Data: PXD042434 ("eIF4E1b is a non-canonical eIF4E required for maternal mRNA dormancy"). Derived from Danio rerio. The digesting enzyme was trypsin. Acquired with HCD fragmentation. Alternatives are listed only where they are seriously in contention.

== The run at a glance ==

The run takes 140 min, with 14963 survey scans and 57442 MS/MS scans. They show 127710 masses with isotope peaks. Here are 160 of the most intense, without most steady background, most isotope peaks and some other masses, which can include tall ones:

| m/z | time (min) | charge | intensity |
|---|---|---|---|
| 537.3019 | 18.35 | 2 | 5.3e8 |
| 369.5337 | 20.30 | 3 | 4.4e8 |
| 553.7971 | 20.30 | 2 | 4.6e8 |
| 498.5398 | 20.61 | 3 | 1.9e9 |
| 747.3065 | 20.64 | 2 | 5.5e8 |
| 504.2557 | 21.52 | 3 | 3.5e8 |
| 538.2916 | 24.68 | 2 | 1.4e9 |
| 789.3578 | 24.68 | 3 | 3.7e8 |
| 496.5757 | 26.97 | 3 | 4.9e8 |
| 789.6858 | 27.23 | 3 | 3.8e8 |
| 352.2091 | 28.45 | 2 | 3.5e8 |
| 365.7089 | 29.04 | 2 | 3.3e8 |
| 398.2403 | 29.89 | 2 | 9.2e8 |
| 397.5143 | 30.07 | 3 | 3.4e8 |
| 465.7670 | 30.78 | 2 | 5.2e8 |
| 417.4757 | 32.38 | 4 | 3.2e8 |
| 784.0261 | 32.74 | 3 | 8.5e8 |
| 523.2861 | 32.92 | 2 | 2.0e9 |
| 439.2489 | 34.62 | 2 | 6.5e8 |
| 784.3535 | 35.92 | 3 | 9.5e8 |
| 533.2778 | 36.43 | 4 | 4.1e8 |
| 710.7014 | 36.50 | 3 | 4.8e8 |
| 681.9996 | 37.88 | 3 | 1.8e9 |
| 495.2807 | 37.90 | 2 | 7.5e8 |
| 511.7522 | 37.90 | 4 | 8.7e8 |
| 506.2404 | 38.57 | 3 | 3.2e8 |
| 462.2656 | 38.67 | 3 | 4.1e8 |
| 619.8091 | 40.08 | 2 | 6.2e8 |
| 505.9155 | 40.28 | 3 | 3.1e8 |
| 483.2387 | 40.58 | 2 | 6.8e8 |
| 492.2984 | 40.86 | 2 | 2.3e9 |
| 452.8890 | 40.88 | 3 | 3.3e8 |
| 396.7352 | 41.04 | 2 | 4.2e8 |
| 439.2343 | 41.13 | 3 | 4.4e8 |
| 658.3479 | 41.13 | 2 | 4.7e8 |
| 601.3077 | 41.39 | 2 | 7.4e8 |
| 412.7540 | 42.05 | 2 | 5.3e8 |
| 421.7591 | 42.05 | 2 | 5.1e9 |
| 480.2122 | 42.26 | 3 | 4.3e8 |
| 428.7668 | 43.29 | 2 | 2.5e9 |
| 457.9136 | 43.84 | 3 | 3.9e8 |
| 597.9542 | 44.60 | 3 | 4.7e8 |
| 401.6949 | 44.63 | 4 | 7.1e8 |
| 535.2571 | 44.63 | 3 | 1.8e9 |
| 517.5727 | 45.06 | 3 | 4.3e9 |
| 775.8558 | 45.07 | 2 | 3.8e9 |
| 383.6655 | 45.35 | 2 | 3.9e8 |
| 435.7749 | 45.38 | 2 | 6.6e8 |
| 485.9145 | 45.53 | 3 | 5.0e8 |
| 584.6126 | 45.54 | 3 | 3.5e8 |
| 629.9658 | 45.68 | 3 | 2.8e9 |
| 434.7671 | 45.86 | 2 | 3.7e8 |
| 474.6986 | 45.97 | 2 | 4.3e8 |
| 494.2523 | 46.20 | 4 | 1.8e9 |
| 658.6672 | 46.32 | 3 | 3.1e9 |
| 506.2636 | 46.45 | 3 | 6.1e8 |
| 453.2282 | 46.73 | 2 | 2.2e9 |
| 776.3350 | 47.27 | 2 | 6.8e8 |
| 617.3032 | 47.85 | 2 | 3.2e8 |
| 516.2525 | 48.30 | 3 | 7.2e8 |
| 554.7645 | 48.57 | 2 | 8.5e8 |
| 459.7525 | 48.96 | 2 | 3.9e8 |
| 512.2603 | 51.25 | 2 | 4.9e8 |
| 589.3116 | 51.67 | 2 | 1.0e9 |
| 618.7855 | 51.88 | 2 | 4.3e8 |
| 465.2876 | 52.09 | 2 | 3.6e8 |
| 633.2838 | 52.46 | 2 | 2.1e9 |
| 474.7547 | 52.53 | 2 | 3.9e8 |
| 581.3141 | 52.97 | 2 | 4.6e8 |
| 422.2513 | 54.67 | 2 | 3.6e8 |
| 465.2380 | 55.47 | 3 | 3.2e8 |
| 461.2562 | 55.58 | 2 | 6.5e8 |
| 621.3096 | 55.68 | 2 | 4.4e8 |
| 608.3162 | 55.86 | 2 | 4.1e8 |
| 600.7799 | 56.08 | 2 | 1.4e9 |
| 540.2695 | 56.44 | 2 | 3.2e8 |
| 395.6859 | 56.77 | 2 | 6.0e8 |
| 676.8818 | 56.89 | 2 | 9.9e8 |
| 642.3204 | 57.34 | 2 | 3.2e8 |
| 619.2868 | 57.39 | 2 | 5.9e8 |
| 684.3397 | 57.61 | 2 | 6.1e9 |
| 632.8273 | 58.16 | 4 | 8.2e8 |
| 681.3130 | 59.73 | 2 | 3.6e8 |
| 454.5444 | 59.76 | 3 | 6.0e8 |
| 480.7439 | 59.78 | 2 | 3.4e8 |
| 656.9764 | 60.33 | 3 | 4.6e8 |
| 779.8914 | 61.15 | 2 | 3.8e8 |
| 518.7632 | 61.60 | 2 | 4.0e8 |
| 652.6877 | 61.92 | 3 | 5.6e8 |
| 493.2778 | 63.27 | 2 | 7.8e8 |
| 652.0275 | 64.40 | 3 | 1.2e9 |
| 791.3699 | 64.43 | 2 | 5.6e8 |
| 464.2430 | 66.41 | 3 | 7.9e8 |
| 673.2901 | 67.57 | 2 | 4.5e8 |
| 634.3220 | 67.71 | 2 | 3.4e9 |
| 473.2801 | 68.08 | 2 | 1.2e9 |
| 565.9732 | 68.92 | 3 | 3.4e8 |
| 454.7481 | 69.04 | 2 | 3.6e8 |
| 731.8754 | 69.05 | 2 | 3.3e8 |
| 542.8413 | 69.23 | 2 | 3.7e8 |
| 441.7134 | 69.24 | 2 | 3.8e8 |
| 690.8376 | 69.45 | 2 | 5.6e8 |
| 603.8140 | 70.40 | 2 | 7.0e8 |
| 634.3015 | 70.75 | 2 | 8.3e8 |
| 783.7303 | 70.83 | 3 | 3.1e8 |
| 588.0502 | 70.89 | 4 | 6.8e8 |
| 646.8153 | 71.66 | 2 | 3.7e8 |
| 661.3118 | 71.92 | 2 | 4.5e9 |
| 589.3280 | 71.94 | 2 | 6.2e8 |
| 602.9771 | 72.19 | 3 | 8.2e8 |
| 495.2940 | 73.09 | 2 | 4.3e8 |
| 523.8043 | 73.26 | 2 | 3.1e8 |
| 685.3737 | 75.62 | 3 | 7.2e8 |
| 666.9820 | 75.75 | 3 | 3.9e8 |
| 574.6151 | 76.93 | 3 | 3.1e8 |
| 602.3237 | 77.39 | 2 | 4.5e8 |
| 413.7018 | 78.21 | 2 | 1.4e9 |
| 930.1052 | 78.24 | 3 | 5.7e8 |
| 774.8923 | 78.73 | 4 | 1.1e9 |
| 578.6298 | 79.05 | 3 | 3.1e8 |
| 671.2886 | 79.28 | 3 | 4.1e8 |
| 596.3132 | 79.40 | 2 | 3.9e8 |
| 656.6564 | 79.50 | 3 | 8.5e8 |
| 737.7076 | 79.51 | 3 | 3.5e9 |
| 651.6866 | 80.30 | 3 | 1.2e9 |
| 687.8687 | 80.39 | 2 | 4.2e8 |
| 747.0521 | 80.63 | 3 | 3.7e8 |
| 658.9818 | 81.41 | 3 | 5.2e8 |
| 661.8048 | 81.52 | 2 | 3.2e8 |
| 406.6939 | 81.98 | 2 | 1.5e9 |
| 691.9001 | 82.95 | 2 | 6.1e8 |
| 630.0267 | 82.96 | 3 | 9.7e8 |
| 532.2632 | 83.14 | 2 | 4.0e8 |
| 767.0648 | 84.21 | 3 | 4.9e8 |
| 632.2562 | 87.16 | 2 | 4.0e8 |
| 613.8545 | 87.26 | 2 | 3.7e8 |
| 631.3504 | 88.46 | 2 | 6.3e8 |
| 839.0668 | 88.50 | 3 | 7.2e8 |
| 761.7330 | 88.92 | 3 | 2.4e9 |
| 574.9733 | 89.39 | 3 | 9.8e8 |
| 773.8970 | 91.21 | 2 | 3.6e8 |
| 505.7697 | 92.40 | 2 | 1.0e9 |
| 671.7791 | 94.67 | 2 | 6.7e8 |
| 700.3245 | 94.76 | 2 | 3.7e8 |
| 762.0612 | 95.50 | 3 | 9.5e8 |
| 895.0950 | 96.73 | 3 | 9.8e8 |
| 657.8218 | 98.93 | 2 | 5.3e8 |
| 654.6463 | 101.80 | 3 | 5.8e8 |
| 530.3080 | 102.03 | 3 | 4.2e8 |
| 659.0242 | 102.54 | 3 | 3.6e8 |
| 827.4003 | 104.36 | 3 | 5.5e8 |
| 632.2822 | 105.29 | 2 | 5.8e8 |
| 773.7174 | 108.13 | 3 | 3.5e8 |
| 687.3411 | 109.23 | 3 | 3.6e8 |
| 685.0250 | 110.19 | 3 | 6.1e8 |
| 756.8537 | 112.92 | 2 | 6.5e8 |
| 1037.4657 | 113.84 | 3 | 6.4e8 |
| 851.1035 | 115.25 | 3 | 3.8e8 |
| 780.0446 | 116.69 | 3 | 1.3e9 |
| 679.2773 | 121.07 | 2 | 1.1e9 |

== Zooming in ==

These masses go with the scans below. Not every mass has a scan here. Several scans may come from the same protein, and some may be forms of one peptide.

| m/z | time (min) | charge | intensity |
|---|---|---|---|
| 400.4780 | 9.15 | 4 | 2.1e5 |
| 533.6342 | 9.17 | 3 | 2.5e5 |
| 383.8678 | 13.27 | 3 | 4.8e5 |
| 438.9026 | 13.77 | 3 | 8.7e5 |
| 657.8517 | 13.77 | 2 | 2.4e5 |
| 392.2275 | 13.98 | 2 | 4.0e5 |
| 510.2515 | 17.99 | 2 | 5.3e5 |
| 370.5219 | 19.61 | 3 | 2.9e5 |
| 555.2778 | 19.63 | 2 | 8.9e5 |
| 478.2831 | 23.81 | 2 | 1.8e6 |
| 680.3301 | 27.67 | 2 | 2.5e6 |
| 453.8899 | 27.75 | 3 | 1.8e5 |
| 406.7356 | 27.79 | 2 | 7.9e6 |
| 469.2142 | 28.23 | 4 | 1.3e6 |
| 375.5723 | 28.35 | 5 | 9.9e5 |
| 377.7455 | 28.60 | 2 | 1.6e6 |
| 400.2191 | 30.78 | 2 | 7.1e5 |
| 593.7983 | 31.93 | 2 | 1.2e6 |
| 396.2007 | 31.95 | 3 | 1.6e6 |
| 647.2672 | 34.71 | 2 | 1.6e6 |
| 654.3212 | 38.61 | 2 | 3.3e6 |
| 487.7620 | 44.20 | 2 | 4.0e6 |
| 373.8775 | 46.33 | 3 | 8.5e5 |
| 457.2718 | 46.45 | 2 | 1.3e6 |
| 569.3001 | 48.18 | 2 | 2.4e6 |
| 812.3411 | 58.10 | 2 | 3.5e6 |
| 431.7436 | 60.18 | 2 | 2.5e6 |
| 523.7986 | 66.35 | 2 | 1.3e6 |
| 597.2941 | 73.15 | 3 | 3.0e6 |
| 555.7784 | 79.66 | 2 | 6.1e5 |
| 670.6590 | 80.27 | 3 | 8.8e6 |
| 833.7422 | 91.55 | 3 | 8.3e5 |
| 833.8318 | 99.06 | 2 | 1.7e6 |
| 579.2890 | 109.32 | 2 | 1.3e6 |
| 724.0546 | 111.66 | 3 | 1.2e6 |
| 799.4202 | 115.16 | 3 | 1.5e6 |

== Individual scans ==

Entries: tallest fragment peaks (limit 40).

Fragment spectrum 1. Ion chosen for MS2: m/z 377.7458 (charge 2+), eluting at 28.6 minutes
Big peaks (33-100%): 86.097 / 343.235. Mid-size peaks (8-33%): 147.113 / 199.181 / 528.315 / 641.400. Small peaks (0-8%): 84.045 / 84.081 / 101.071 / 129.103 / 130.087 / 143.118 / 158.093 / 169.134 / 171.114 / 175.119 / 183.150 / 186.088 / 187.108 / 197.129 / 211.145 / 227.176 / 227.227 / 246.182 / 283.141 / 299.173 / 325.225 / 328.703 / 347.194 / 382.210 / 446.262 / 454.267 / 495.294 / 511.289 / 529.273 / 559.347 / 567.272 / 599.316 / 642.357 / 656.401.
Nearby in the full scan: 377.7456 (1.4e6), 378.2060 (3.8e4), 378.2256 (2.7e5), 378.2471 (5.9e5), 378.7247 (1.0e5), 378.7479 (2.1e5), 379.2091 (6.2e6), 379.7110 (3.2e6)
Assigned peaks:
147.113  y(1) +K
246.182  y(2) +V
343.235  y(3) +P
528.315  y(5) +GQ
641.400  y(6) +L
227.176  b(2) +LL
129.103  y(1)-H2O
130.087  y(1)-NH3
325.225  y(3)-H2O
454.267  y(4)-NH3
511.289  y(5)-NH3
199.181  a(2)
143.118  int. LG-CO
158.093  int. GQ-CO
169.134  int. PV-CO
171.114  int. LG
186.088  int. GQ
197.129  int. PV
283.141  int. GQP
299.173  int. LGQ
382.210  int. GQPV
84.045  immonium Q-NH3
84.081  immonium K-NH3
86.097  immonium L/I
101.071  immonium Q
Likeliest peptide: LLGQPVK [99%]

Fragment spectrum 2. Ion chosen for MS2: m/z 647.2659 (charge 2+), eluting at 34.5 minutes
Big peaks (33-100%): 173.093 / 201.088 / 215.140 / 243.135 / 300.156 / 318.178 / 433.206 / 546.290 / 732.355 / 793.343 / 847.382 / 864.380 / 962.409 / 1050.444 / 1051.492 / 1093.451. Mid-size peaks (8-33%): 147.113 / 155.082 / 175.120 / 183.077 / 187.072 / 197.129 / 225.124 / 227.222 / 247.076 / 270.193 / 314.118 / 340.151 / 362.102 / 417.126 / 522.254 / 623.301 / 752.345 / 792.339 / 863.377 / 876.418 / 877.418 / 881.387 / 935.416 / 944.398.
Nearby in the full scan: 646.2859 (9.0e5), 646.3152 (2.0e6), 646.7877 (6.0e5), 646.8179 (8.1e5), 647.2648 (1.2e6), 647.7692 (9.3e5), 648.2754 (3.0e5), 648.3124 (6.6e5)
Assigned peaks:
147.113  y(1) +K
318.178  y(3) +GN
433.206  y(4) +D
546.290  y(5) +I
732.355  y(7) +GE
847.382  y(8) +D
962.409  y(9) +D
1093.451  y(10) +M
201.088  b(2) +EA
944.398  y(9)-H2O
183.077  b(2)-H2O
314.118  b(3)-H2O
173.093  a(2)
187.072  int. GE
215.140  int. EI-CO
225.124  int. EI-H2O
243.135  int. EI
247.076  int. MD
300.156  int. GEI
362.102  int. MDD
417.126  int. DDGE
Likeliest peptide: EAMDDGEIDGNK [99%]

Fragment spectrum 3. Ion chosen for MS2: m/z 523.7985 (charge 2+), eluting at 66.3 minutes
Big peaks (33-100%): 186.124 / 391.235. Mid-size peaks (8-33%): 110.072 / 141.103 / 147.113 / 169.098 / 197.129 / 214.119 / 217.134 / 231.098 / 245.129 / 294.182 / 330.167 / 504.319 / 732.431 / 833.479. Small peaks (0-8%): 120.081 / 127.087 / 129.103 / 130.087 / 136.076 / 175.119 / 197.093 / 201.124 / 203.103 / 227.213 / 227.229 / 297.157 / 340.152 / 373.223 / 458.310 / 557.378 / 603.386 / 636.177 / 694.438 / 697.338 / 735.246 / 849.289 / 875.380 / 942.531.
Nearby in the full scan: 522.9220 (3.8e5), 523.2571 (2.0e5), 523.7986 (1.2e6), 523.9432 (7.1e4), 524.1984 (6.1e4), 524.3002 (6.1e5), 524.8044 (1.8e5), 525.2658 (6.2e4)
Assigned peaks:
147.113  y(1) +K
294.182  y(2) +F
391.235  y(3) +P
504.319  y(4) +I
603.386  y(5) +V
732.431  y(6) +E
833.479  y(7) +T
214.119  b(2) +NV
129.103  y(1)-H2O
130.087  y(1)-NH3
373.223  y(3)-H2O
197.093  b(2)-NH3
297.157  b(3)-H2O
186.124  a(2)
201.124  int. VT
203.103  int. TE-CO
217.134  int. PF-CO
231.098  int. TE
245.129  int. PF
330.167  int. VTE
120.081  immonium F
Likeliest peptide: NVTEVIPFK [99%]

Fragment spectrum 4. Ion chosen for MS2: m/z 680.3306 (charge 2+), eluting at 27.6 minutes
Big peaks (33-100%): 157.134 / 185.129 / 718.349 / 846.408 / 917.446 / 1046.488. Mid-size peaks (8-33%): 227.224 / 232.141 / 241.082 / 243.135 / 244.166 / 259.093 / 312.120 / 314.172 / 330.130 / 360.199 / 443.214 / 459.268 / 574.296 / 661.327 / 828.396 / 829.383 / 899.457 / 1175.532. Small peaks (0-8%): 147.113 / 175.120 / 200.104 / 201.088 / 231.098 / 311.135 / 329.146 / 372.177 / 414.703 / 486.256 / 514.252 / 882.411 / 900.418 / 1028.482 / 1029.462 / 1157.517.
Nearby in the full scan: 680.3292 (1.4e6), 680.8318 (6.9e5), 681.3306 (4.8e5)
Assigned peaks:
175.120  y(1) +R
232.141  y(2) +G
360.199  y(3) +Q
459.268  y(4) +V
574.296  y(5) +D
661.327  y(6) +S
718.349  y(7) +G
846.408  y(8) +Q
917.446  y(9) +A
1046.488  y(10) +E
1175.532  y(11) +E
185.129  b(2) +AL
314.172  b(3) +E
443.214  b(4) +E
514.252  b(5) +A
828.396  y(8)-H2O
829.383  y(8)-NH3
414.703  y(8)-H2O 2+
900.418  y(9)-NH3
1028.482  y(10)-H2O
1029.462  y(10)-NH3
1157.517  y(11)-H2O
157.134  a(2)
486.256  a(5)
200.104  int. AQ
201.088  int. EA
231.098  int. EE-CO
241.082  int. EE-H2O
243.135  int. LE
259.093  int. EE
311.135  int. EAQ-H2O
312.120  int. EEA-H2O
329.146  int. EAQ
330.130  int. EEA
372.177  int. LEE
Likeliest peptide: ALEEAQGSDVQGR [99%]

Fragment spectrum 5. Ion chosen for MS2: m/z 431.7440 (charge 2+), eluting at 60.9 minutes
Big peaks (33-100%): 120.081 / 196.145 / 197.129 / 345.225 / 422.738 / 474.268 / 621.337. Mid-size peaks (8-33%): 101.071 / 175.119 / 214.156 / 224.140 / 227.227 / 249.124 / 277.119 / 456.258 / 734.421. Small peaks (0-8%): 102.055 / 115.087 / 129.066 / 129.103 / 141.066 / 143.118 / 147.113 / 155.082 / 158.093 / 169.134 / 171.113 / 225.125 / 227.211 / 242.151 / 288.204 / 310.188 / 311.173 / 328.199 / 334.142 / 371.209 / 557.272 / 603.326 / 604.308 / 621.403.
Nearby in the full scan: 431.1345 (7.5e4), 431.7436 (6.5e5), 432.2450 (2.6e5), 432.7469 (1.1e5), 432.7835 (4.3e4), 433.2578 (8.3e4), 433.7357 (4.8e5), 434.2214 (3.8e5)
Assigned peaks:
175.119  y(1) +R
288.204  y(2) +L
345.225  y(3) +G
474.268  y(4) +E
621.337  y(5) +F
311.173  y(5) 2+
734.421  y(6) +L
242.151  b(2) +QL
158.093  y(1)-NH3
328.199  y(3)-NH3
456.258  y(4)-H2O
603.326  y(5)-H2O
604.308  y(5)-NH3
224.140  b(2)-H2O
225.125  b(2)-NH3
371.209  b(3)-H2O
557.272  b(5)-H2O
101.071  a(1)
214.156  a(2)
422.738  parent-H2O 2+
143.118  int. GL-CO
171.113  int. GL
249.124  int. FE-CO
277.119  int. FE
334.142  int. FEG
102.055  immonium E
120.081  immonium F
Likeliest peptide: QLFEGLR [99%]

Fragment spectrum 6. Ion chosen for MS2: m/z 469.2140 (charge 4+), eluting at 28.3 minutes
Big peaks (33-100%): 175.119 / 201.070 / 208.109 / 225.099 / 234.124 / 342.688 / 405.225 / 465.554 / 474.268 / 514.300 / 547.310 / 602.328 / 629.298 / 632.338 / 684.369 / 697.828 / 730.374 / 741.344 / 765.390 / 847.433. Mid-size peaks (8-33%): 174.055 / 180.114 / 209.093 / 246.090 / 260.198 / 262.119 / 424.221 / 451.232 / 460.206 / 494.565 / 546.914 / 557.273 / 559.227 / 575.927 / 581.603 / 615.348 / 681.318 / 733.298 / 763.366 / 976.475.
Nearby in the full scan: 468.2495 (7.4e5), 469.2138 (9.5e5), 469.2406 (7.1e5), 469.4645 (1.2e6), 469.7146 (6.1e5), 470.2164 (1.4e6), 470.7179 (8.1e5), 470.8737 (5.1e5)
Assigned peaks:
260.198  y(2) +IK
547.310  y(5) +GET
684.369  y(6) +H
342.688  y(6) 2+
847.433  y(7) +Y
424.221  y(7) 2+
976.475  y(8) +E
557.273  y(9) 2+ +H
629.298  y(11) 2+ +GS
697.828  y(12) 2+ +H
465.554  y(12) 3+
741.344  y(13) 2+ +S
494.565  y(13) 3+
581.603  y(15) 3+ +NF
246.090  b(2) +MN
Likeliest peptide: MNFSHGSHEYHGETIK [99%]

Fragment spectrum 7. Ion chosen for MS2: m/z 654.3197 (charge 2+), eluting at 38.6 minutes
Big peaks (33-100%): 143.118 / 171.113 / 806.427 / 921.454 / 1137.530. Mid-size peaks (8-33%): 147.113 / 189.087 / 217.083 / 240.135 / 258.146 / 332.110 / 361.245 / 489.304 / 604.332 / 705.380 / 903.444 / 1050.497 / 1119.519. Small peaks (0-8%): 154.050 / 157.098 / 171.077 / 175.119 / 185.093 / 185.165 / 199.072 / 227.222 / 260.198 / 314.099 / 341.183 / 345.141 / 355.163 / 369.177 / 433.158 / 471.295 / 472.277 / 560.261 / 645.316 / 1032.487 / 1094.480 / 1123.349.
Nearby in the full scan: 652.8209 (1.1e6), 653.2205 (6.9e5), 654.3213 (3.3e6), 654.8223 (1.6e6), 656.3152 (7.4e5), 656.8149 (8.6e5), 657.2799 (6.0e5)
Assigned peaks: -
Likeliest peptide: no confident match

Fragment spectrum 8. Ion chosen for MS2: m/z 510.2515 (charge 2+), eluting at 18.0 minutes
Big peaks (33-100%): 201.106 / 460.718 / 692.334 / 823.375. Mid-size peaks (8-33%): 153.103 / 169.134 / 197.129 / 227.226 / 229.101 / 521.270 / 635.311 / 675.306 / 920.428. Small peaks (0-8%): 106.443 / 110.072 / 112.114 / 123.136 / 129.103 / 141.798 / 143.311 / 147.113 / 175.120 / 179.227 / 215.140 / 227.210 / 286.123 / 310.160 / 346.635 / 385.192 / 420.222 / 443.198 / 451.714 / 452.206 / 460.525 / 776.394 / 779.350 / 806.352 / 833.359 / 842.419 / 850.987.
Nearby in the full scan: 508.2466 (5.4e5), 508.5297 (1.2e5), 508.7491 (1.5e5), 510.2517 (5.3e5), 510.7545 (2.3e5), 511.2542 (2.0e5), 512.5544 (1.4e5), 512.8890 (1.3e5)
Assigned peaks:
175.120  y(1) +R
420.222  y(4) +GTS
521.270  y(5) +T
635.311  y(6) +N
692.334  y(7) +G
823.375  y(8) +M
920.428  y(9) +P
460.718  y(9) 2+
197.129  b(2) +VP
385.192  b(4) +MG
675.306  y(7)-NH3
806.352  y(8)-NH3
451.714  y(9)-H2O 2+
452.206  y(9)-NH3 2+
310.160  b(3)-H2O
169.134  a(2)
201.106  int. PM-CO
229.101  int. PM
286.123  int. PMG
Likeliest peptide: VPMGNTGTSR [99%]

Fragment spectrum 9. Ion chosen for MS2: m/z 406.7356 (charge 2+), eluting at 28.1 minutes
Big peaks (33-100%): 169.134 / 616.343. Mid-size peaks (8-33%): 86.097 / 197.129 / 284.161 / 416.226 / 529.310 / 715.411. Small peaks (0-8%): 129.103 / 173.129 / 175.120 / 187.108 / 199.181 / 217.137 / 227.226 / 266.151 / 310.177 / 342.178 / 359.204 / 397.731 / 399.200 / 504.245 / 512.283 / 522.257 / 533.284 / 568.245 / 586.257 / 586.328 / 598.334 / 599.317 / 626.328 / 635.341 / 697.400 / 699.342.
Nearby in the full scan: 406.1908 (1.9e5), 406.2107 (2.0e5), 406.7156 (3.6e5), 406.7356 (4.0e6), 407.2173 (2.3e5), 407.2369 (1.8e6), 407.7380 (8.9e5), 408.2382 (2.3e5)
Assigned peaks: -
Likeliest peptide: no confident match

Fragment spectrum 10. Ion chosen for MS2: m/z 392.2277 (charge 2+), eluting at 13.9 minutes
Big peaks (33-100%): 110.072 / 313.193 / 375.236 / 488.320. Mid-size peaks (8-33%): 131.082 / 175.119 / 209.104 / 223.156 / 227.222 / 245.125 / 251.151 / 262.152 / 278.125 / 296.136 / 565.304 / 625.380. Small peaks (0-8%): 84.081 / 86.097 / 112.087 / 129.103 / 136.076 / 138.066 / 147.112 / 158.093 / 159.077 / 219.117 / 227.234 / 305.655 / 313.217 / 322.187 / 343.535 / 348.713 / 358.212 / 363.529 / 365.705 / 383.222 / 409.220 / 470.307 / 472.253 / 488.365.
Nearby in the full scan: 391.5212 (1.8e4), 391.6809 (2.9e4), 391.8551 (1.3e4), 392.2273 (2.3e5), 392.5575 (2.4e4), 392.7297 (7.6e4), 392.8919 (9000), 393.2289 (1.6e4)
Assigned peaks:
175.119  y(1) +R
262.152  y(2) +S
375.236  y(3) +I
488.320  y(4) +L
625.380  y(5) +H
313.193  y(5) 2+
348.713  y(6) 2+ +A
159.077  b(2) +SA
296.136  b(3) +H
409.220  b(4) +L
158.093  y(1)-NH3
245.125  y(2)-NH3
358.212  y(3)-NH3
470.307  y(4)-H2O
278.125  b(3)-H2O
131.082  a(2)
383.222  parent-H2O 2+
209.104  int. AH
223.156  int. HL-CO
251.151  int. HL
322.187  int. AHL
86.097  immonium L/I
110.072  immonium H
112.087  immonium R-NH3
Likeliest peptide: SAHLISR [99%]

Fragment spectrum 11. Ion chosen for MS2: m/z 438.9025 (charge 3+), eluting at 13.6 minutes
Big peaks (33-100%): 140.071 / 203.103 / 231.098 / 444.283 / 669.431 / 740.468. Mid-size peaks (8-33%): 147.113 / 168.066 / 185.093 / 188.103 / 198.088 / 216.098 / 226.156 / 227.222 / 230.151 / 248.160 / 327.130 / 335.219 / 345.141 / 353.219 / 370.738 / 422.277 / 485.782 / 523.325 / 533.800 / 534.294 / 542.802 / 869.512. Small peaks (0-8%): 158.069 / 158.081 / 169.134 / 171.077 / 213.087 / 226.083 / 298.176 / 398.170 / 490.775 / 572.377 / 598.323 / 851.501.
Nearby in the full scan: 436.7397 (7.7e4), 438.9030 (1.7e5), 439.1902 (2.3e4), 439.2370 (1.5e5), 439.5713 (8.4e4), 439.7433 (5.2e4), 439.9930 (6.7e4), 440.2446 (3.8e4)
Assigned peaks:
147.113  y(1) +K
248.160  y(2) +T
444.283  y(4) +PV
572.377  y(5) +K
669.431  y(6) +P
335.219  y(6) 2+
740.468  y(7) +A
370.738  y(7) 2+
869.512  y(8) +E
485.782  y(9) 2+ +T
542.802  y(10) 2+ +N
231.098  b(2) +TE
345.141  b(3) +N
230.151  y(2)-H2O
851.501  y(8)-H2O
533.800  y(10)-H2O 2+
534.294  y(10)-NH3 2+
598.323  y(11)-H2O 2+
213.087  b(2)-H2O
327.130  b(3)-H2O
203.103  a(2)
188.103  int. NT-CO
198.088  int. NT-H2O
216.098  int. NT
226.156  int. PK
298.176  int. PVT
422.277  int. PKPV
523.325  int. PKPVT
Likeliest peptide: TENTEAPKPVTK [99%]

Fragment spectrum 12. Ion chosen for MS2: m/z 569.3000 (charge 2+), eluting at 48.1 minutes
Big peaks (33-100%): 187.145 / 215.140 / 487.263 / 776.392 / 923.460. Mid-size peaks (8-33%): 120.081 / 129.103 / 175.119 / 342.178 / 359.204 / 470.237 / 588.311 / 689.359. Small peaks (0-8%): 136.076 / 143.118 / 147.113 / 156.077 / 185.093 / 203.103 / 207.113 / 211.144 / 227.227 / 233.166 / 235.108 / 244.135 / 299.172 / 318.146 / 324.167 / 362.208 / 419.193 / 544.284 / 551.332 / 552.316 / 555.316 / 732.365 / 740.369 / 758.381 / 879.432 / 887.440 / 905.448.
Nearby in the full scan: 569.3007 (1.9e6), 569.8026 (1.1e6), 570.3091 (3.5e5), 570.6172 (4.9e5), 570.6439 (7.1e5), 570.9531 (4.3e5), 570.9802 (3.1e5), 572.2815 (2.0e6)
Assigned peaks: -
Likeliest peptide: no confident match

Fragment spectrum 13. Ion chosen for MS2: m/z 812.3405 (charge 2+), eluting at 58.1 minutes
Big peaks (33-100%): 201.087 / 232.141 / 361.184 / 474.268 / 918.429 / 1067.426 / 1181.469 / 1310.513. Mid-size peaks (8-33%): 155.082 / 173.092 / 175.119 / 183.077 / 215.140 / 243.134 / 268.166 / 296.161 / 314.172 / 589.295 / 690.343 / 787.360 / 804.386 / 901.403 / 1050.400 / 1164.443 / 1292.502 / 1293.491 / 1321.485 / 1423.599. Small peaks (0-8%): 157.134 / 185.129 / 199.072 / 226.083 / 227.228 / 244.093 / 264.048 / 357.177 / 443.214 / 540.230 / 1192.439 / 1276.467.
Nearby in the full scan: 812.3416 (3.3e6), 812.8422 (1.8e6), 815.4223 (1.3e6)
Assigned peaks:
175.119  y(1) +R
232.141  y(2) +G
361.184  y(3) +E
474.268  y(4) +I
589.295  y(5) +D
690.343  y(6) +T
804.386  y(7) +N
918.429  y(8) +N
1067.426  y(9) +C[+45.9877]
1181.469  y(10) +N
1310.513  y(11) +E
1423.599  y(12) +L
201.087  b(2) +EA
314.172  b(3) +L
443.214  b(4) +E
787.360  y(7)-NH3
901.403  y(8)-NH3
1050.400  y(9)-NH3
1164.443  y(10)-NH3
1292.502  y(11)-H2O
1293.491  y(11)-NH3
183.077  b(2)-H2O
296.161  b(3)-H2O
540.230  b(5)-NH3
173.092  a(2)
157.134  int. AL-CO
185.129  int. AL
215.140  int. LE-CO
226.083  int. EN-H2O
243.134  int. LE
244.093  int. EN
264.048  int. NC[+45.9877]
357.177  int. LEN
Likeliest peptide: EALENC[+45.9877]NNTDIEGR [90%]

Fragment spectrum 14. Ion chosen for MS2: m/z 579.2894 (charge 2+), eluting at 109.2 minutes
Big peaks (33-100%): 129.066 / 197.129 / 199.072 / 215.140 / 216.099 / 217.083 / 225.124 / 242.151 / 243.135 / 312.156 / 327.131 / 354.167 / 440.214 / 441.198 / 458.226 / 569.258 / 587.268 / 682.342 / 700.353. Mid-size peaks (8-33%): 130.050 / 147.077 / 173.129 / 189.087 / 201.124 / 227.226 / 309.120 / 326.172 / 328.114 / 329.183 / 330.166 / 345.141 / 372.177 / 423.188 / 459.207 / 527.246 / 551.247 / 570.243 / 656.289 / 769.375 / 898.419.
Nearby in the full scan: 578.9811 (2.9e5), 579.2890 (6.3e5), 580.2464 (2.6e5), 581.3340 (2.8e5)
Assigned peaks: -
Likeliest peptide: none found

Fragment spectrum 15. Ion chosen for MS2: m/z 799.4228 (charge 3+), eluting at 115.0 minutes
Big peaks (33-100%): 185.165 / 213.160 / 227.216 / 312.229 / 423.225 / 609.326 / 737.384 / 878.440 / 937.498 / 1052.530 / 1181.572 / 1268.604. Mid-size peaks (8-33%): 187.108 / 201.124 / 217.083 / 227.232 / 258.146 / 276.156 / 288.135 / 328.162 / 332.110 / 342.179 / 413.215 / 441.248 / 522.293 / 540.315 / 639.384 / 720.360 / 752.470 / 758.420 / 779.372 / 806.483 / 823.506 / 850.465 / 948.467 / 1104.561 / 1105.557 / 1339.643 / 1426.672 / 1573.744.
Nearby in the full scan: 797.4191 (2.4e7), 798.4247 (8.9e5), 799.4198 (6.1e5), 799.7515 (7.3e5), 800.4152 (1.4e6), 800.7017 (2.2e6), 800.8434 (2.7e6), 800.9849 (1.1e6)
Assigned peaks:
276.156  y(2) +EK
423.225  y(3) +F
522.293  y(4) +V
609.326  y(5) +S
737.384  y(6) +Q
850.465  y(7) +L
937.498  y(8) +S
1052.530  y(9) +D
1181.572  y(10) +E
1268.604  y(11) +S
1339.643  y(12) +A
1426.672  y(13) +S
1573.744  y(14) +F
213.160  b(2) +VL
312.229  b(3) +V
639.384  b(6) +VNN
752.470  b(7) +L
823.506  b(8) +A
258.146  y(2)-H2O
720.360  y(6)-NH3
806.483  b(8)-NH3
185.165  a(2)
187.108  int. SV
201.124  int. SL
217.083  int. SE
328.162  int. VNN
332.110  int. SED
342.179  int. NNL
413.215  int. NNLA
441.248  int. VNNL
Likeliest peptide: VLVVNNLAFSASEDSLQSVFEK [90%]

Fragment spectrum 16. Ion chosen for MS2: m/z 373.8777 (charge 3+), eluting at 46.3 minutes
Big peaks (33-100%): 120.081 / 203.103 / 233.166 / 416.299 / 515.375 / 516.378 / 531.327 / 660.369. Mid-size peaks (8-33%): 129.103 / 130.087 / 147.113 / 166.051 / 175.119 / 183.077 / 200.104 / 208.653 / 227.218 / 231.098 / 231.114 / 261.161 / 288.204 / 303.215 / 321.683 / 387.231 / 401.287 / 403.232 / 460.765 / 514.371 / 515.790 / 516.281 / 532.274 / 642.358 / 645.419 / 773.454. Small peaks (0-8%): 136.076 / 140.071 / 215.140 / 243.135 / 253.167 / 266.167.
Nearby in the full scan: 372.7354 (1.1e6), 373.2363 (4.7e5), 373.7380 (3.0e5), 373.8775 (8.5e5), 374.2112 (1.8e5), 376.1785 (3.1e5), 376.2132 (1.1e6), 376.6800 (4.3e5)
Assigned peaks:
147.113  y(1) +K
303.215  y(2) +R
416.299  y(3) +I
208.653  y(3) 2+
531.327  y(4) +D
266.167  y(4) 2+
660.369  y(5) +E
773.454  y(6) +L
387.231  y(6) 2+
460.765  y(7) 2+ +F
200.104  b(2) +AQ
129.103  y(1)-H2O
130.087  y(1)-NH3
642.358  y(5)-H2O
321.683  y(5)-H2O 2+
515.790  y(8)-H2O 2+
516.281  y(8)-NH3 2+
183.077  b(2)-NH3
215.140  int. LE-CO
233.166  int. FL-CO
243.135  int. LE
261.161  int. FL
120.081  immonium F
Likeliest peptide: AQFLEDIRK [99%]

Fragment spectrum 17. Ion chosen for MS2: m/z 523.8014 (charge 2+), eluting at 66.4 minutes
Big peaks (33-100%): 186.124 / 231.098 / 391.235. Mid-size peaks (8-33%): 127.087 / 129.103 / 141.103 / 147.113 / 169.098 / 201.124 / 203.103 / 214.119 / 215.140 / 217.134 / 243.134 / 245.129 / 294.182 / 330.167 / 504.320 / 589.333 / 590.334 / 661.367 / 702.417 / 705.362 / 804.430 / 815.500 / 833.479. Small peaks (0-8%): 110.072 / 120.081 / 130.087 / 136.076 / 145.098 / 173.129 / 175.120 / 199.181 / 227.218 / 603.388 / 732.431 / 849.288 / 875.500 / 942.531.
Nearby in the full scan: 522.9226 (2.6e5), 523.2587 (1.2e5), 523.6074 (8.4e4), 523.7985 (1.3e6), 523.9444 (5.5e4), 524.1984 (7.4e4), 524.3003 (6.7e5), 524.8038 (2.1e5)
The same precursor as scan 3 and at about the same time. Shared peaks include scan 3's b(2), y(1), y(2), y(3), y(4), y(5), y(6) and y(7).
Assigned peaks:
147.113  y(1) +K
294.182  y(2) +F
391.235  y(3) +P
504.320  y(4) +I
603.388  y(5) +V
732.431  y(6) +E
833.479  y(7) +T
214.119  b(2) +NV
129.103  y(1)-H2O
130.087  y(1)-NH3
186.124  a(2)
173.129  int. VT-CO
201.124  int. VT
203.103  int. TE-CO
217.134  int. PF-CO
231.098  int. TE
245.129  int. PF
330.167  int. VTE
120.081  immonium F
Likeliest peptide: NVTEVIPFK [99%]

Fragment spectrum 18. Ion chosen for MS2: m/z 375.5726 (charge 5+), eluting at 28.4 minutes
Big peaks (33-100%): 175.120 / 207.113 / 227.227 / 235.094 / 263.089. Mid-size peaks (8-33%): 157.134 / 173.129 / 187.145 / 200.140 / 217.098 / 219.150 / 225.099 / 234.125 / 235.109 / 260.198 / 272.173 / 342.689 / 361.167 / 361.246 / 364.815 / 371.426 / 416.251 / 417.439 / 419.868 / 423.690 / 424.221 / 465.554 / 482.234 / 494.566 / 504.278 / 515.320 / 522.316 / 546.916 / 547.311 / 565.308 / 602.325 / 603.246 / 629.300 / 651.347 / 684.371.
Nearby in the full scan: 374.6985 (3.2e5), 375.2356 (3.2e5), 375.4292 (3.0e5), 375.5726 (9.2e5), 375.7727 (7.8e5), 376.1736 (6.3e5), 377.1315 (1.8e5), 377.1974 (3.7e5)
The same neutral mass as scan 6, in a different charge state and at about the same time. Shared peaks include scan 6's y(2), y(5), y(6), y(6) 2+, y(7) 2+, y(11) 2+, y(12) 3+ and y(13) 3+.
Assigned peaks:
260.198  y(2) +IK
361.246  y(3) +T
547.311  y(5) +GE
684.371  y(6) +H
342.689  y(6) 2+
424.221  y(7) 2+ +Y
629.300  y(11) 2+
419.868  y(11) 3+
465.554  y(12) 3+ +H
494.566  y(13) 3+ +S
Likeliest peptide: MNFSHGSHEYHGETIK [99%]

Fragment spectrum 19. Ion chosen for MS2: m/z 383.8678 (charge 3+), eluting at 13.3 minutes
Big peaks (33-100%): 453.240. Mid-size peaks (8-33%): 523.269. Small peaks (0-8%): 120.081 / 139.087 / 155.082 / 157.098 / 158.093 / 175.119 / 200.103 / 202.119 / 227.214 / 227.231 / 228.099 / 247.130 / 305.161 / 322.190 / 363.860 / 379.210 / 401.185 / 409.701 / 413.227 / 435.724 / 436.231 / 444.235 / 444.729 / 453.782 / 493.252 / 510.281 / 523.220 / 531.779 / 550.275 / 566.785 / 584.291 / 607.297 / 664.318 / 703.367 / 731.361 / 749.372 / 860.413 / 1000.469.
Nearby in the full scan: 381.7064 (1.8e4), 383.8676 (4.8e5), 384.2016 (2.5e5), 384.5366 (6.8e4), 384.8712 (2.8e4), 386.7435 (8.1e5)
Assigned peaks:
175.119  y(1) +R
322.190  y(2) +F
379.210  y(3) +G
436.231  y(4) +G
493.252  y(5) +G
247.130  y(5) 2+
550.275  y(6) +G
607.297  y(7) +G
158.093  y(1)-NH3
305.161  y(2)-NH3
860.413  y(10)-NH3
120.081  immonium F
Likeliest peptide: GGRGGRGGGGGFR via the M+2 peak [98%]

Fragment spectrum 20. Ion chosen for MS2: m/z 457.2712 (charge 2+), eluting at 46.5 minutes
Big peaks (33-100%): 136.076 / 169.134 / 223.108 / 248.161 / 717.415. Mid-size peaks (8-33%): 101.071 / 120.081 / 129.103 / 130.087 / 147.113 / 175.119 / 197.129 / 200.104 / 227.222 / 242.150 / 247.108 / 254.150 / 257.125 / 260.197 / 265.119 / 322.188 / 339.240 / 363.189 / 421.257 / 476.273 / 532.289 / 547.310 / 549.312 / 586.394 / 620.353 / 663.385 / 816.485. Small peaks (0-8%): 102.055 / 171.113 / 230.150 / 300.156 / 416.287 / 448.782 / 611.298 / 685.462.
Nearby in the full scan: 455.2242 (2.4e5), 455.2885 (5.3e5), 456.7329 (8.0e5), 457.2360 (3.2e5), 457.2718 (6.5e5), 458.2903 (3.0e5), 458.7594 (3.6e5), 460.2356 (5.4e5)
Assigned peaks:
147.113  y(1) +K
248.161  y(2) +T
363.189  y(3) +D
476.273  y(4) +L
547.310  y(5) +A
717.415  y(7) +GI
816.485  y(8) +V
197.129  b(2) +PV
254.150  b(3) +G
129.103  y(1)-H2O
130.087  y(1)-NH3
230.150  y(2)-H2O
322.188  y(6)-NH3 2+
169.134  a(2)
171.113  int. GI
242.150  int. GIA
300.156  int. ALD
Likeliest peptide: PVGIALDTK [99%]

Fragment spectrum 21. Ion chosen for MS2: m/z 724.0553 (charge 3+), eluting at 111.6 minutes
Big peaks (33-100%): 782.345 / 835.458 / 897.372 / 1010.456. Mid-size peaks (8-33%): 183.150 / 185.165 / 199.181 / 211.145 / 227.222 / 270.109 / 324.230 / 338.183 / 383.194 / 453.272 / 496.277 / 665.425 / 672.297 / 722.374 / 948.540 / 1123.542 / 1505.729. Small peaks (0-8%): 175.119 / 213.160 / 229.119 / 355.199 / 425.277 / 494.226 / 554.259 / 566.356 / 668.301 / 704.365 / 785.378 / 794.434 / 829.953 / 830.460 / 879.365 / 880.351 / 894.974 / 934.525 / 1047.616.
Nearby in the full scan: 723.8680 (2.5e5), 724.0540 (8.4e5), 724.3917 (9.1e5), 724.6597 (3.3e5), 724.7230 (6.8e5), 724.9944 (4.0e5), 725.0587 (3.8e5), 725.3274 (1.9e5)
Assigned peaks:
175.119  y(1) +R
338.183  y(2) +Y
554.259  y(4) +SE
668.301  y(5) +N
782.345  y(7) +GG
897.372  y(8) +D
1010.456  y(9) +I
1123.542  y(10) +I
1505.729  y(14)
213.160  b(2) +LV
665.425  b(6)
934.525  b(9) +PGD
1047.616  b(10) +I
879.365  y(8)-H2O
880.351  y(8)-NH3
185.165  a(2)
183.150  int. PL-CO
211.145  int. PL
229.119  int. DI
270.109  int. PGD
324.230  int. PLL
383.194  int. PGDI
453.272  int. PLLE
496.277  int. PGDII
Likeliest peptide: LVPLLEPGDIIIDGGNSEYR [99%]

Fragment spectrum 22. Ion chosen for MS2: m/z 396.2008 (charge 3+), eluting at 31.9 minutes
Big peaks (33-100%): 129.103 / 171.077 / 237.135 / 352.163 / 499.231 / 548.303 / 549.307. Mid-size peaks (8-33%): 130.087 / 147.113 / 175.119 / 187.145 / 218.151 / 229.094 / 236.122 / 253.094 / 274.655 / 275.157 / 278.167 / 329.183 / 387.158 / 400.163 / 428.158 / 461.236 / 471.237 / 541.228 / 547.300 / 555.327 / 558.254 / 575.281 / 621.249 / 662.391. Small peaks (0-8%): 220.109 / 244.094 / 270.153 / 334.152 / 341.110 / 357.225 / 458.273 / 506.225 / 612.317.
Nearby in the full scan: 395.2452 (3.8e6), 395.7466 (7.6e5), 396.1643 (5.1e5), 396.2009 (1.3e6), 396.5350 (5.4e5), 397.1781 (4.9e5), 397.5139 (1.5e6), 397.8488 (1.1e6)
Assigned peaks:
147.113  y(1) +K
218.151  y(2) +A
461.236  y(4) +NE
575.281  y(5) +N
237.135  b(2) +VH
352.163  b(3) +D
499.231  b(4) +F
612.317  b(5) +L
129.103  y(1)-H2O
130.087  y(1)-NH3
329.183  y(3)-H2O
558.254  y(5)-NH3
334.152  b(3)-H2O
471.237  a(4)
400.163  int. HDF
Likeliest peptide: VHDFLNNEAK [99%]

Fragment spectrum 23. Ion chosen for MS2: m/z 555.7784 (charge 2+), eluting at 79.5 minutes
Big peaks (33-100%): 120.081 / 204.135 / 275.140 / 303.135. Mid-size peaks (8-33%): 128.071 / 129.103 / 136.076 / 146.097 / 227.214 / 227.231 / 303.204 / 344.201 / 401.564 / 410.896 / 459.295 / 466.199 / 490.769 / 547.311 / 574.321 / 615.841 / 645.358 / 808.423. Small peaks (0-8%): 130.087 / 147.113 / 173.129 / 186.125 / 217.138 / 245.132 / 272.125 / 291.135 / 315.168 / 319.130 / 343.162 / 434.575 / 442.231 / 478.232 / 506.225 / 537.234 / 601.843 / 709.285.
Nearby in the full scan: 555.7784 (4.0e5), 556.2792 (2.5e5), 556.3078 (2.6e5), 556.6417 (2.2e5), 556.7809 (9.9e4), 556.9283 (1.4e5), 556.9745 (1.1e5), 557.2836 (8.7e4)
Assigned peaks: -
Likeliest peptide: unidentified

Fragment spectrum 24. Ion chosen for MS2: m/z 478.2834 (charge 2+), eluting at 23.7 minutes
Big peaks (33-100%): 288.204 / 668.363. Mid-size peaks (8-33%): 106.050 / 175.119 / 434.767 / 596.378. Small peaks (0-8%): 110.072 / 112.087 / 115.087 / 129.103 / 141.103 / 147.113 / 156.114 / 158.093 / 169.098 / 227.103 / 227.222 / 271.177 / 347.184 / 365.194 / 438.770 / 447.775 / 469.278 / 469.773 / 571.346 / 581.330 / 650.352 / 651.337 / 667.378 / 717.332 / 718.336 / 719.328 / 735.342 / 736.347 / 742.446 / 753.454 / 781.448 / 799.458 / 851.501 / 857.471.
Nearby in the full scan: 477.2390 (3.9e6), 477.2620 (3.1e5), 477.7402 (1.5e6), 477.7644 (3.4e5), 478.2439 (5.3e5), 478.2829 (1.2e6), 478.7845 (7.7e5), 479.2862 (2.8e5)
Assigned peaks: -
Likeliest peptide: not identified

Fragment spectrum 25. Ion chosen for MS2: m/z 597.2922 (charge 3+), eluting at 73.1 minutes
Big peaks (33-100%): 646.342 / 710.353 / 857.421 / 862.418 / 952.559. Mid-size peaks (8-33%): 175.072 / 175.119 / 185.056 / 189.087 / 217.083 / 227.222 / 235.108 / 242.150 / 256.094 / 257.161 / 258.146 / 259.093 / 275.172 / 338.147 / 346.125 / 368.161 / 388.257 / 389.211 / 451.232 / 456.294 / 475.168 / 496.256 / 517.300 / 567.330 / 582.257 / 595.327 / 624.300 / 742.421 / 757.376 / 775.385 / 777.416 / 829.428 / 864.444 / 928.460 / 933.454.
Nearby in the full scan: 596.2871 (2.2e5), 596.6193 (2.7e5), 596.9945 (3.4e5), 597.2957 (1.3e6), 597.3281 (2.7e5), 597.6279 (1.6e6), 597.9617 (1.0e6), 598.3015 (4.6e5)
Assigned peaks:
275.172  y(2) +QK
388.257  y(3) +L
517.300  y(4) +E
646.342  y(5) +E
775.385  y(6) +E
862.418  y(7) +S
933.454  y(8) +A
496.256  b(4)
595.327  b(5) +V
710.353  b(6) +D
857.421  b(7) +F
928.460  b(8) +A
257.161  y(2)-H2O
258.146  y(2)-NH3
757.376  y(6)-H2O
567.330  a(5)
829.428  a(7)
189.087  int. SE-CO
217.083  int. SE
242.150  int. LQ
259.093  int. EE
346.125  int. SEE
368.161  int. FGY
475.168  int. SEEE
Likeliest peptide: KFGYVDFASEEELQK [99%]

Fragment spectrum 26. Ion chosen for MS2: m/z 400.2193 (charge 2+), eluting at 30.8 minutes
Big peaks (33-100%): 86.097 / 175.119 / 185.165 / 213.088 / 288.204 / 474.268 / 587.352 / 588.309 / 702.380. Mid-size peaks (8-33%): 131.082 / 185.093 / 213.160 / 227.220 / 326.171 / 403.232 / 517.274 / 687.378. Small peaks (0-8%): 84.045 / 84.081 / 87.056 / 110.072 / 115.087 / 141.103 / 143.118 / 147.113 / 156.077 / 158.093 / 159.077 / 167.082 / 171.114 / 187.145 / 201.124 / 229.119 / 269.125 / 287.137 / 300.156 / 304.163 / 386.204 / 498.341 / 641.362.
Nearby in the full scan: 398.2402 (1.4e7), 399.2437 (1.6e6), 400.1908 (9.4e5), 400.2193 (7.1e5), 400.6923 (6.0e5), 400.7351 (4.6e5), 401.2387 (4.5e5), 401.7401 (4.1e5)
Assigned peaks:
175.119  y(1) +R
304.163  y(2) +E
403.232  y(3) +V
474.268  y(4) +A
587.352  y(5) +L
702.380  y(6) +D
213.088  b(2) +PD
326.171  b(3) +L
158.093  y(1)-NH3
287.137  y(2)-NH3
386.204  y(3)-NH3
185.093  a(2)
143.118  int. AV-CO
171.114  int. AV
201.124  int. DL-CO
229.119  int. DL
300.156  int. DLA
84.045  immonium E-H2O
86.097  immonium L/I
Likeliest peptide: PDLAVER [99%]

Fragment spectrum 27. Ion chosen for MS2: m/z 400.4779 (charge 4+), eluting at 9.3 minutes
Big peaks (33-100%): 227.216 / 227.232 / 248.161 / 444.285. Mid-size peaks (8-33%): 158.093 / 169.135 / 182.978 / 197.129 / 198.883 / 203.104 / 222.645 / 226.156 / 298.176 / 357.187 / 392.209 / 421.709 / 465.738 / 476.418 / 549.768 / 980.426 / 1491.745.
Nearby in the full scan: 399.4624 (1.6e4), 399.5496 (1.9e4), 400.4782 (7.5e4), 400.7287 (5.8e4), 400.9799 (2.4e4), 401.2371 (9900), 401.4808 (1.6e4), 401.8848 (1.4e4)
Assigned peaks:
248.161  y(2) +TK
444.285  y(4) +PV
222.645  y(4) 2+
465.738  b(8) 2+
357.187  b(6)-NH3 2+
421.709  b(7)-NH3 2+
298.176  int. PVT
Likeliest peptide: RKTENTEAPKPVTK [60%]

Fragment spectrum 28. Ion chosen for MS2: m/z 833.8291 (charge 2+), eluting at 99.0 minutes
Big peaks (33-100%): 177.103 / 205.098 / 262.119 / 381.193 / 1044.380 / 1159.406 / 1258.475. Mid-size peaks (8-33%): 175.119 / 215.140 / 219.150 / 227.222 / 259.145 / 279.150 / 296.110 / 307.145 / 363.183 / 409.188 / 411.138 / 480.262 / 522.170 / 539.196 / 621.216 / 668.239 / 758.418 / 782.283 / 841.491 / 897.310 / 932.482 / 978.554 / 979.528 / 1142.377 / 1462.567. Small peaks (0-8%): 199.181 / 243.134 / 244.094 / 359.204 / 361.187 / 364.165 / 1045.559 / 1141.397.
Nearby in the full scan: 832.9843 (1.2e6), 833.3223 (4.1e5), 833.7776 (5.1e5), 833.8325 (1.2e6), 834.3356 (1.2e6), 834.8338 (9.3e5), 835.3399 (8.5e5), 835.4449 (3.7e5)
Assigned peaks:
296.110  y(2) +C[+45.9877]K
411.138  y(3) +D
539.196  y(4) +Q
668.239  y(5) +E
782.283  y(6) +N
897.310  y(7) +D
1044.380  y(8) +F
1159.406  y(9) +D
1258.475  y(10) +V
1462.567  y(12) +GF
205.098  b(2) +GF
262.119  b(3) +G
409.188  b(4) +F
522.170  y(4)-NH3
1141.397  y(9)-H2O
1142.377  y(9)-NH3
177.103  a(2)
381.193  a(4)
244.094  int. NE
Likeliest peptide: GFGFVDFDNEQDC[+45.9877]K [90%]

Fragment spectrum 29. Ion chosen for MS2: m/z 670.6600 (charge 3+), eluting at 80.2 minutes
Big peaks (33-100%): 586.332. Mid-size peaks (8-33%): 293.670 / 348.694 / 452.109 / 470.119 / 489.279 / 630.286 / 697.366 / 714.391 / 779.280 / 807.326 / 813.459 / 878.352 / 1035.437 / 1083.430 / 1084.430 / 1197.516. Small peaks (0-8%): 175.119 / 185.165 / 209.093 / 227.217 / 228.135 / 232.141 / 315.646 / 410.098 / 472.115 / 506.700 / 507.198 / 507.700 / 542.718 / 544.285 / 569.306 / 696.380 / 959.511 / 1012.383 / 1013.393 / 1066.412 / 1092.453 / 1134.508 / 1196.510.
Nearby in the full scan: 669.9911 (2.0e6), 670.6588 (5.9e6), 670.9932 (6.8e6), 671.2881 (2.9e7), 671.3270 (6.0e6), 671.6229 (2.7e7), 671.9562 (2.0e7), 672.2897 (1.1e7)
Assigned peaks: -
Likeliest peptide: no confident match

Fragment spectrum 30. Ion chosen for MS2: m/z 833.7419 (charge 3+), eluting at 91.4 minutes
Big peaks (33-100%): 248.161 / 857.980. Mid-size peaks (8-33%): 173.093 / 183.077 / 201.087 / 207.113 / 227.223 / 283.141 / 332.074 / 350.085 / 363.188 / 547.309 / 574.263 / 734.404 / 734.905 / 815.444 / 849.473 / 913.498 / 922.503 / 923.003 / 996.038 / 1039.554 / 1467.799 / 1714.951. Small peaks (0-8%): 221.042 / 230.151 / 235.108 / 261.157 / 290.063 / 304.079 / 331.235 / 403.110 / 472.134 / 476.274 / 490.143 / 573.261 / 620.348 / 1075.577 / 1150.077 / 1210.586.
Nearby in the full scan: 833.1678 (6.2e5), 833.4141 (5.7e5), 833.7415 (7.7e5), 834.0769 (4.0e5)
Assigned peaks:
248.161  y(2) +TK
363.188  y(3) +D
476.274  y(4) +L
547.309  y(5) +A
1714.951  y(16)
857.980  y(16) 2+
922.503  y(17) 2+ +E
996.038  y(18) 2+ +F
1039.554  y(19) 2+ +S
201.087  b(2) +EA
350.085  b(3) +C[+45.9877]
230.151  y(2)-H2O
849.473  y(16)-NH3 2+
913.498  y(17)-H2O 2+
183.077  b(2)-H2O
332.074  b(3)-H2O
403.110  b(4)-H2O
490.143  b(5)-H2O
173.093  a(2)
207.113  int. SF-CO
221.042  int. AC[+45.9877]
235.108  int. SF
923.003  y(17) 2+ M+1
Likeliest peptide: EAC[+45.9877]ASFEPGSIQYRPVGIALDTK via the M+1 peak [90%]

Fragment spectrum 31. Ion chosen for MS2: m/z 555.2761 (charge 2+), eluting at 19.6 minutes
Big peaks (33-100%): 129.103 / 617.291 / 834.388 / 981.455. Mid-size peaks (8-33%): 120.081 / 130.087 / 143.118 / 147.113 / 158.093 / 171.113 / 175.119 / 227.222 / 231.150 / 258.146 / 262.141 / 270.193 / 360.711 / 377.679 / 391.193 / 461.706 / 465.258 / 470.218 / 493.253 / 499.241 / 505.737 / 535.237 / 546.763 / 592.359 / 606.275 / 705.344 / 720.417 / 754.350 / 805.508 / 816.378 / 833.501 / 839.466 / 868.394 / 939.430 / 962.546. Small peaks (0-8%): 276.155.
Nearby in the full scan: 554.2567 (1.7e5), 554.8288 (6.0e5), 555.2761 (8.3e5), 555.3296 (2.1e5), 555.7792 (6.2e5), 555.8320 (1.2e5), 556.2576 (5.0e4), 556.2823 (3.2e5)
Assigned peaks:
147.113  y(1) +K
262.141  y(2) +D
535.237  y(5) +GSE
606.275  y(6) +A
705.344  y(7) +V
834.388  y(8) +E
981.455  y(9) +F
129.103  y(1)-H2O
130.087  y(1)-NH3
816.378  y(8)-H2O
546.763  parent-NH3 2+
120.081  immonium F
Likeliest peptide: KFEVAGSEDK [99%]
Likely interfering peptide: RLPPQQIEK (2+, m/z 554.83): b(2) 270.193, y(2) 276.155, b(5) 592.359, b(6) 720.417, b(7) 833.501, y(7) 839.466, b(8) 962.546

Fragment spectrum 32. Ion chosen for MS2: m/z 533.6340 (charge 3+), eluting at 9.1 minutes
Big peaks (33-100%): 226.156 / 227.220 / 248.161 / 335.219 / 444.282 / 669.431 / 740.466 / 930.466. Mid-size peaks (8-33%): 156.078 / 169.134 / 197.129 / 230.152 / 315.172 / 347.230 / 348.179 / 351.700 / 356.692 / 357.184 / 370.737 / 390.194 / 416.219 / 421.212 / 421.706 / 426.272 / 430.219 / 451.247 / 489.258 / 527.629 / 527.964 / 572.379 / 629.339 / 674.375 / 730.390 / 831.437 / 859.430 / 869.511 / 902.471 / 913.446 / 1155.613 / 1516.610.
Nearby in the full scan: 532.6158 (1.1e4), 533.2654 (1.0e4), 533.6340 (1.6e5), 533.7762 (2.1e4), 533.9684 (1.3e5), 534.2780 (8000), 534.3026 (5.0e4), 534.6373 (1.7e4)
Against scan 11, this peptide measures about 284.19 Da heavier. The peaks in common include scan 11's y(2), y(4), y(5), y(6), y(6) 2+, y(7), y(7) 2+ and y(8). Shifted by that mass: that scan's b(3) to 629.339 (b(5) here).
Assigned peaks:
248.161  y(2) +TK
347.230  y(3) +V
444.282  y(4) +P
572.379  y(5) +K
669.431  y(6) +P
335.219  y(6) 2+
740.466  y(7) +A
370.737  y(7) 2+
869.511  y(8) +E
629.339  b(5)
315.172  b(5) 2+
730.390  b(6) +T
859.430  b(7) +E
430.219  b(7) 2+
930.466  b(8) +A
1155.613  b(10) +PK
230.152  y(2)-H2O
426.272  y(4)-H2O
356.692  b(6)-H2O 2+
357.184  b(6)-NH3 2+
421.212  b(7)-H2O 2+
421.706  b(7)-NH3 2+
913.446  b(8)-NH3
831.437  a(7)
902.471  a(8)
527.629  parent-H2O 3+
527.964  parent-NH3 3+
169.134  int. PV-CO
197.129  int. PV
226.156  int. PK
Likeliest peptide: RKTENTEAPKPVTK [99%]

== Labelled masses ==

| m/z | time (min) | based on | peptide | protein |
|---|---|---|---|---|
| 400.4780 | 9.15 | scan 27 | RKTENTEAPKPVTK (uncertain) | rsl1d1, if the peptide is right |
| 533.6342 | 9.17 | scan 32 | RKTENTEAPKPVTK | rsl1d1 |
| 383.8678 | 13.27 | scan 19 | GGRGGRGGGGGFR via the M+2 peak | ncl |
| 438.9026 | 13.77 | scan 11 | TENTEAPKPVTK | rsl1d1 |
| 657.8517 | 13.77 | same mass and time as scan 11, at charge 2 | TENTEAPKPVTK | rsl1d1 |
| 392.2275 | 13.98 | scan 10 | SAHLISR | pkma |
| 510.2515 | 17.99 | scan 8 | VPMGNTGTSR | ncl |
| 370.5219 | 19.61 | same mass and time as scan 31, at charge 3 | KFEVAGSEDK | atp6v1h |
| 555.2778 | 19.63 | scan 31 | KFEVAGSEDK | atp6v1h |
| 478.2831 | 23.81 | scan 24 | not assigned | - |
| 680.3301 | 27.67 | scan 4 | ALEEAQGSDVQGR | ncl |
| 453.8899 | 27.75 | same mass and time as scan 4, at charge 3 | ALEEAQGSDVQGR | ncl |
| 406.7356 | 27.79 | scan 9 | not assigned | - |
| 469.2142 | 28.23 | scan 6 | MNFSHGSHEYHGETIK | pkma |
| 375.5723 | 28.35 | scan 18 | MNFSHGSHEYHGETIK | pkma |
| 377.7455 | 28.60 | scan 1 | LLGQPVK | ncl |
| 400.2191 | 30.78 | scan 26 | PDLAVER | psmd7 |
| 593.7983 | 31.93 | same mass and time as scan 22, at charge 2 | VHDFLNNEAK | pgd |
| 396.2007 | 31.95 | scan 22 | VHDFLNNEAK | pgd |
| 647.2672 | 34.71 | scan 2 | EAMDDGEIDGNK | ncl |
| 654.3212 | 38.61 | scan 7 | not assigned | - |
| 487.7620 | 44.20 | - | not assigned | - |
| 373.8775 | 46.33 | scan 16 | AQFLEDIRK | pgd |
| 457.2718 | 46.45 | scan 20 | PVGIALDTK | pkma |
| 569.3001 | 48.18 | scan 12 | not assigned | - |
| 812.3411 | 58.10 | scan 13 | EALENC[+45.9877]NNTDIEGR | ncl |
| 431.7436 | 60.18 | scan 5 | QLFEGLR | pkma |
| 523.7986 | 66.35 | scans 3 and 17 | NVTEVIPFK | rsl1d1 |
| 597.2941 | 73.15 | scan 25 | KFGYVDFASEEELQK | ncl |
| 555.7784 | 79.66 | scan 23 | not assigned | - |
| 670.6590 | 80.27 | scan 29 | not assigned | - |
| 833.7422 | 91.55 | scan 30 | EAC[+45.9877]ASFEPGSIQYRPVGIALDTK via the M+1 peak | pkma |
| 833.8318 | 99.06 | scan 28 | GFGFVDFDNEQDC[+45.9877]K | ncl |
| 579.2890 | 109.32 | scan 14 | not assigned | - |
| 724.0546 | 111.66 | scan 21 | LVPLLEPGDIIIDGGNSEYR | pgd |
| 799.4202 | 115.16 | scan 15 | VLVVNNLAFSASEDSLQSVFEK | ncl |

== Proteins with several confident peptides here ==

- Scans 1, 2, 4, 8, 13, 15, 19, 25 and 28: 9 peptides of Nucleolin (ncl, F1R6L6). These scans cover residues 328-342, 351-357, 405-414, 430-442, 466-487, 516-529, 593-606, 610-621 and 669-681 of its 705 residues.
- Scans 3, 11, 17 and 32: 3 peptides of Ribosomal L1 domain-containing protein 1 (rsl1d1, F1R8M8). These scans cover residues 115-123 and 282-295 of its 373 residues. Scan 27 may belong here too.
- Scans 5, 6, 10, 18, 20 and 30: 5 peptides of Pyruvate kinase PKM isoform X2 (pkma, A0AC58HSQ3). These scans cover residues 98-113, 117-139, 417-423 and 461-467 of its 555 residues.
- Scans 16, 21 and 22: 3 peptides of 6-phosphogluconate dehydrogenase, decarboxylating (pgd, F1Q883). These scans cover residues 67-76, 116-135 and 345-353 of its 511 residues.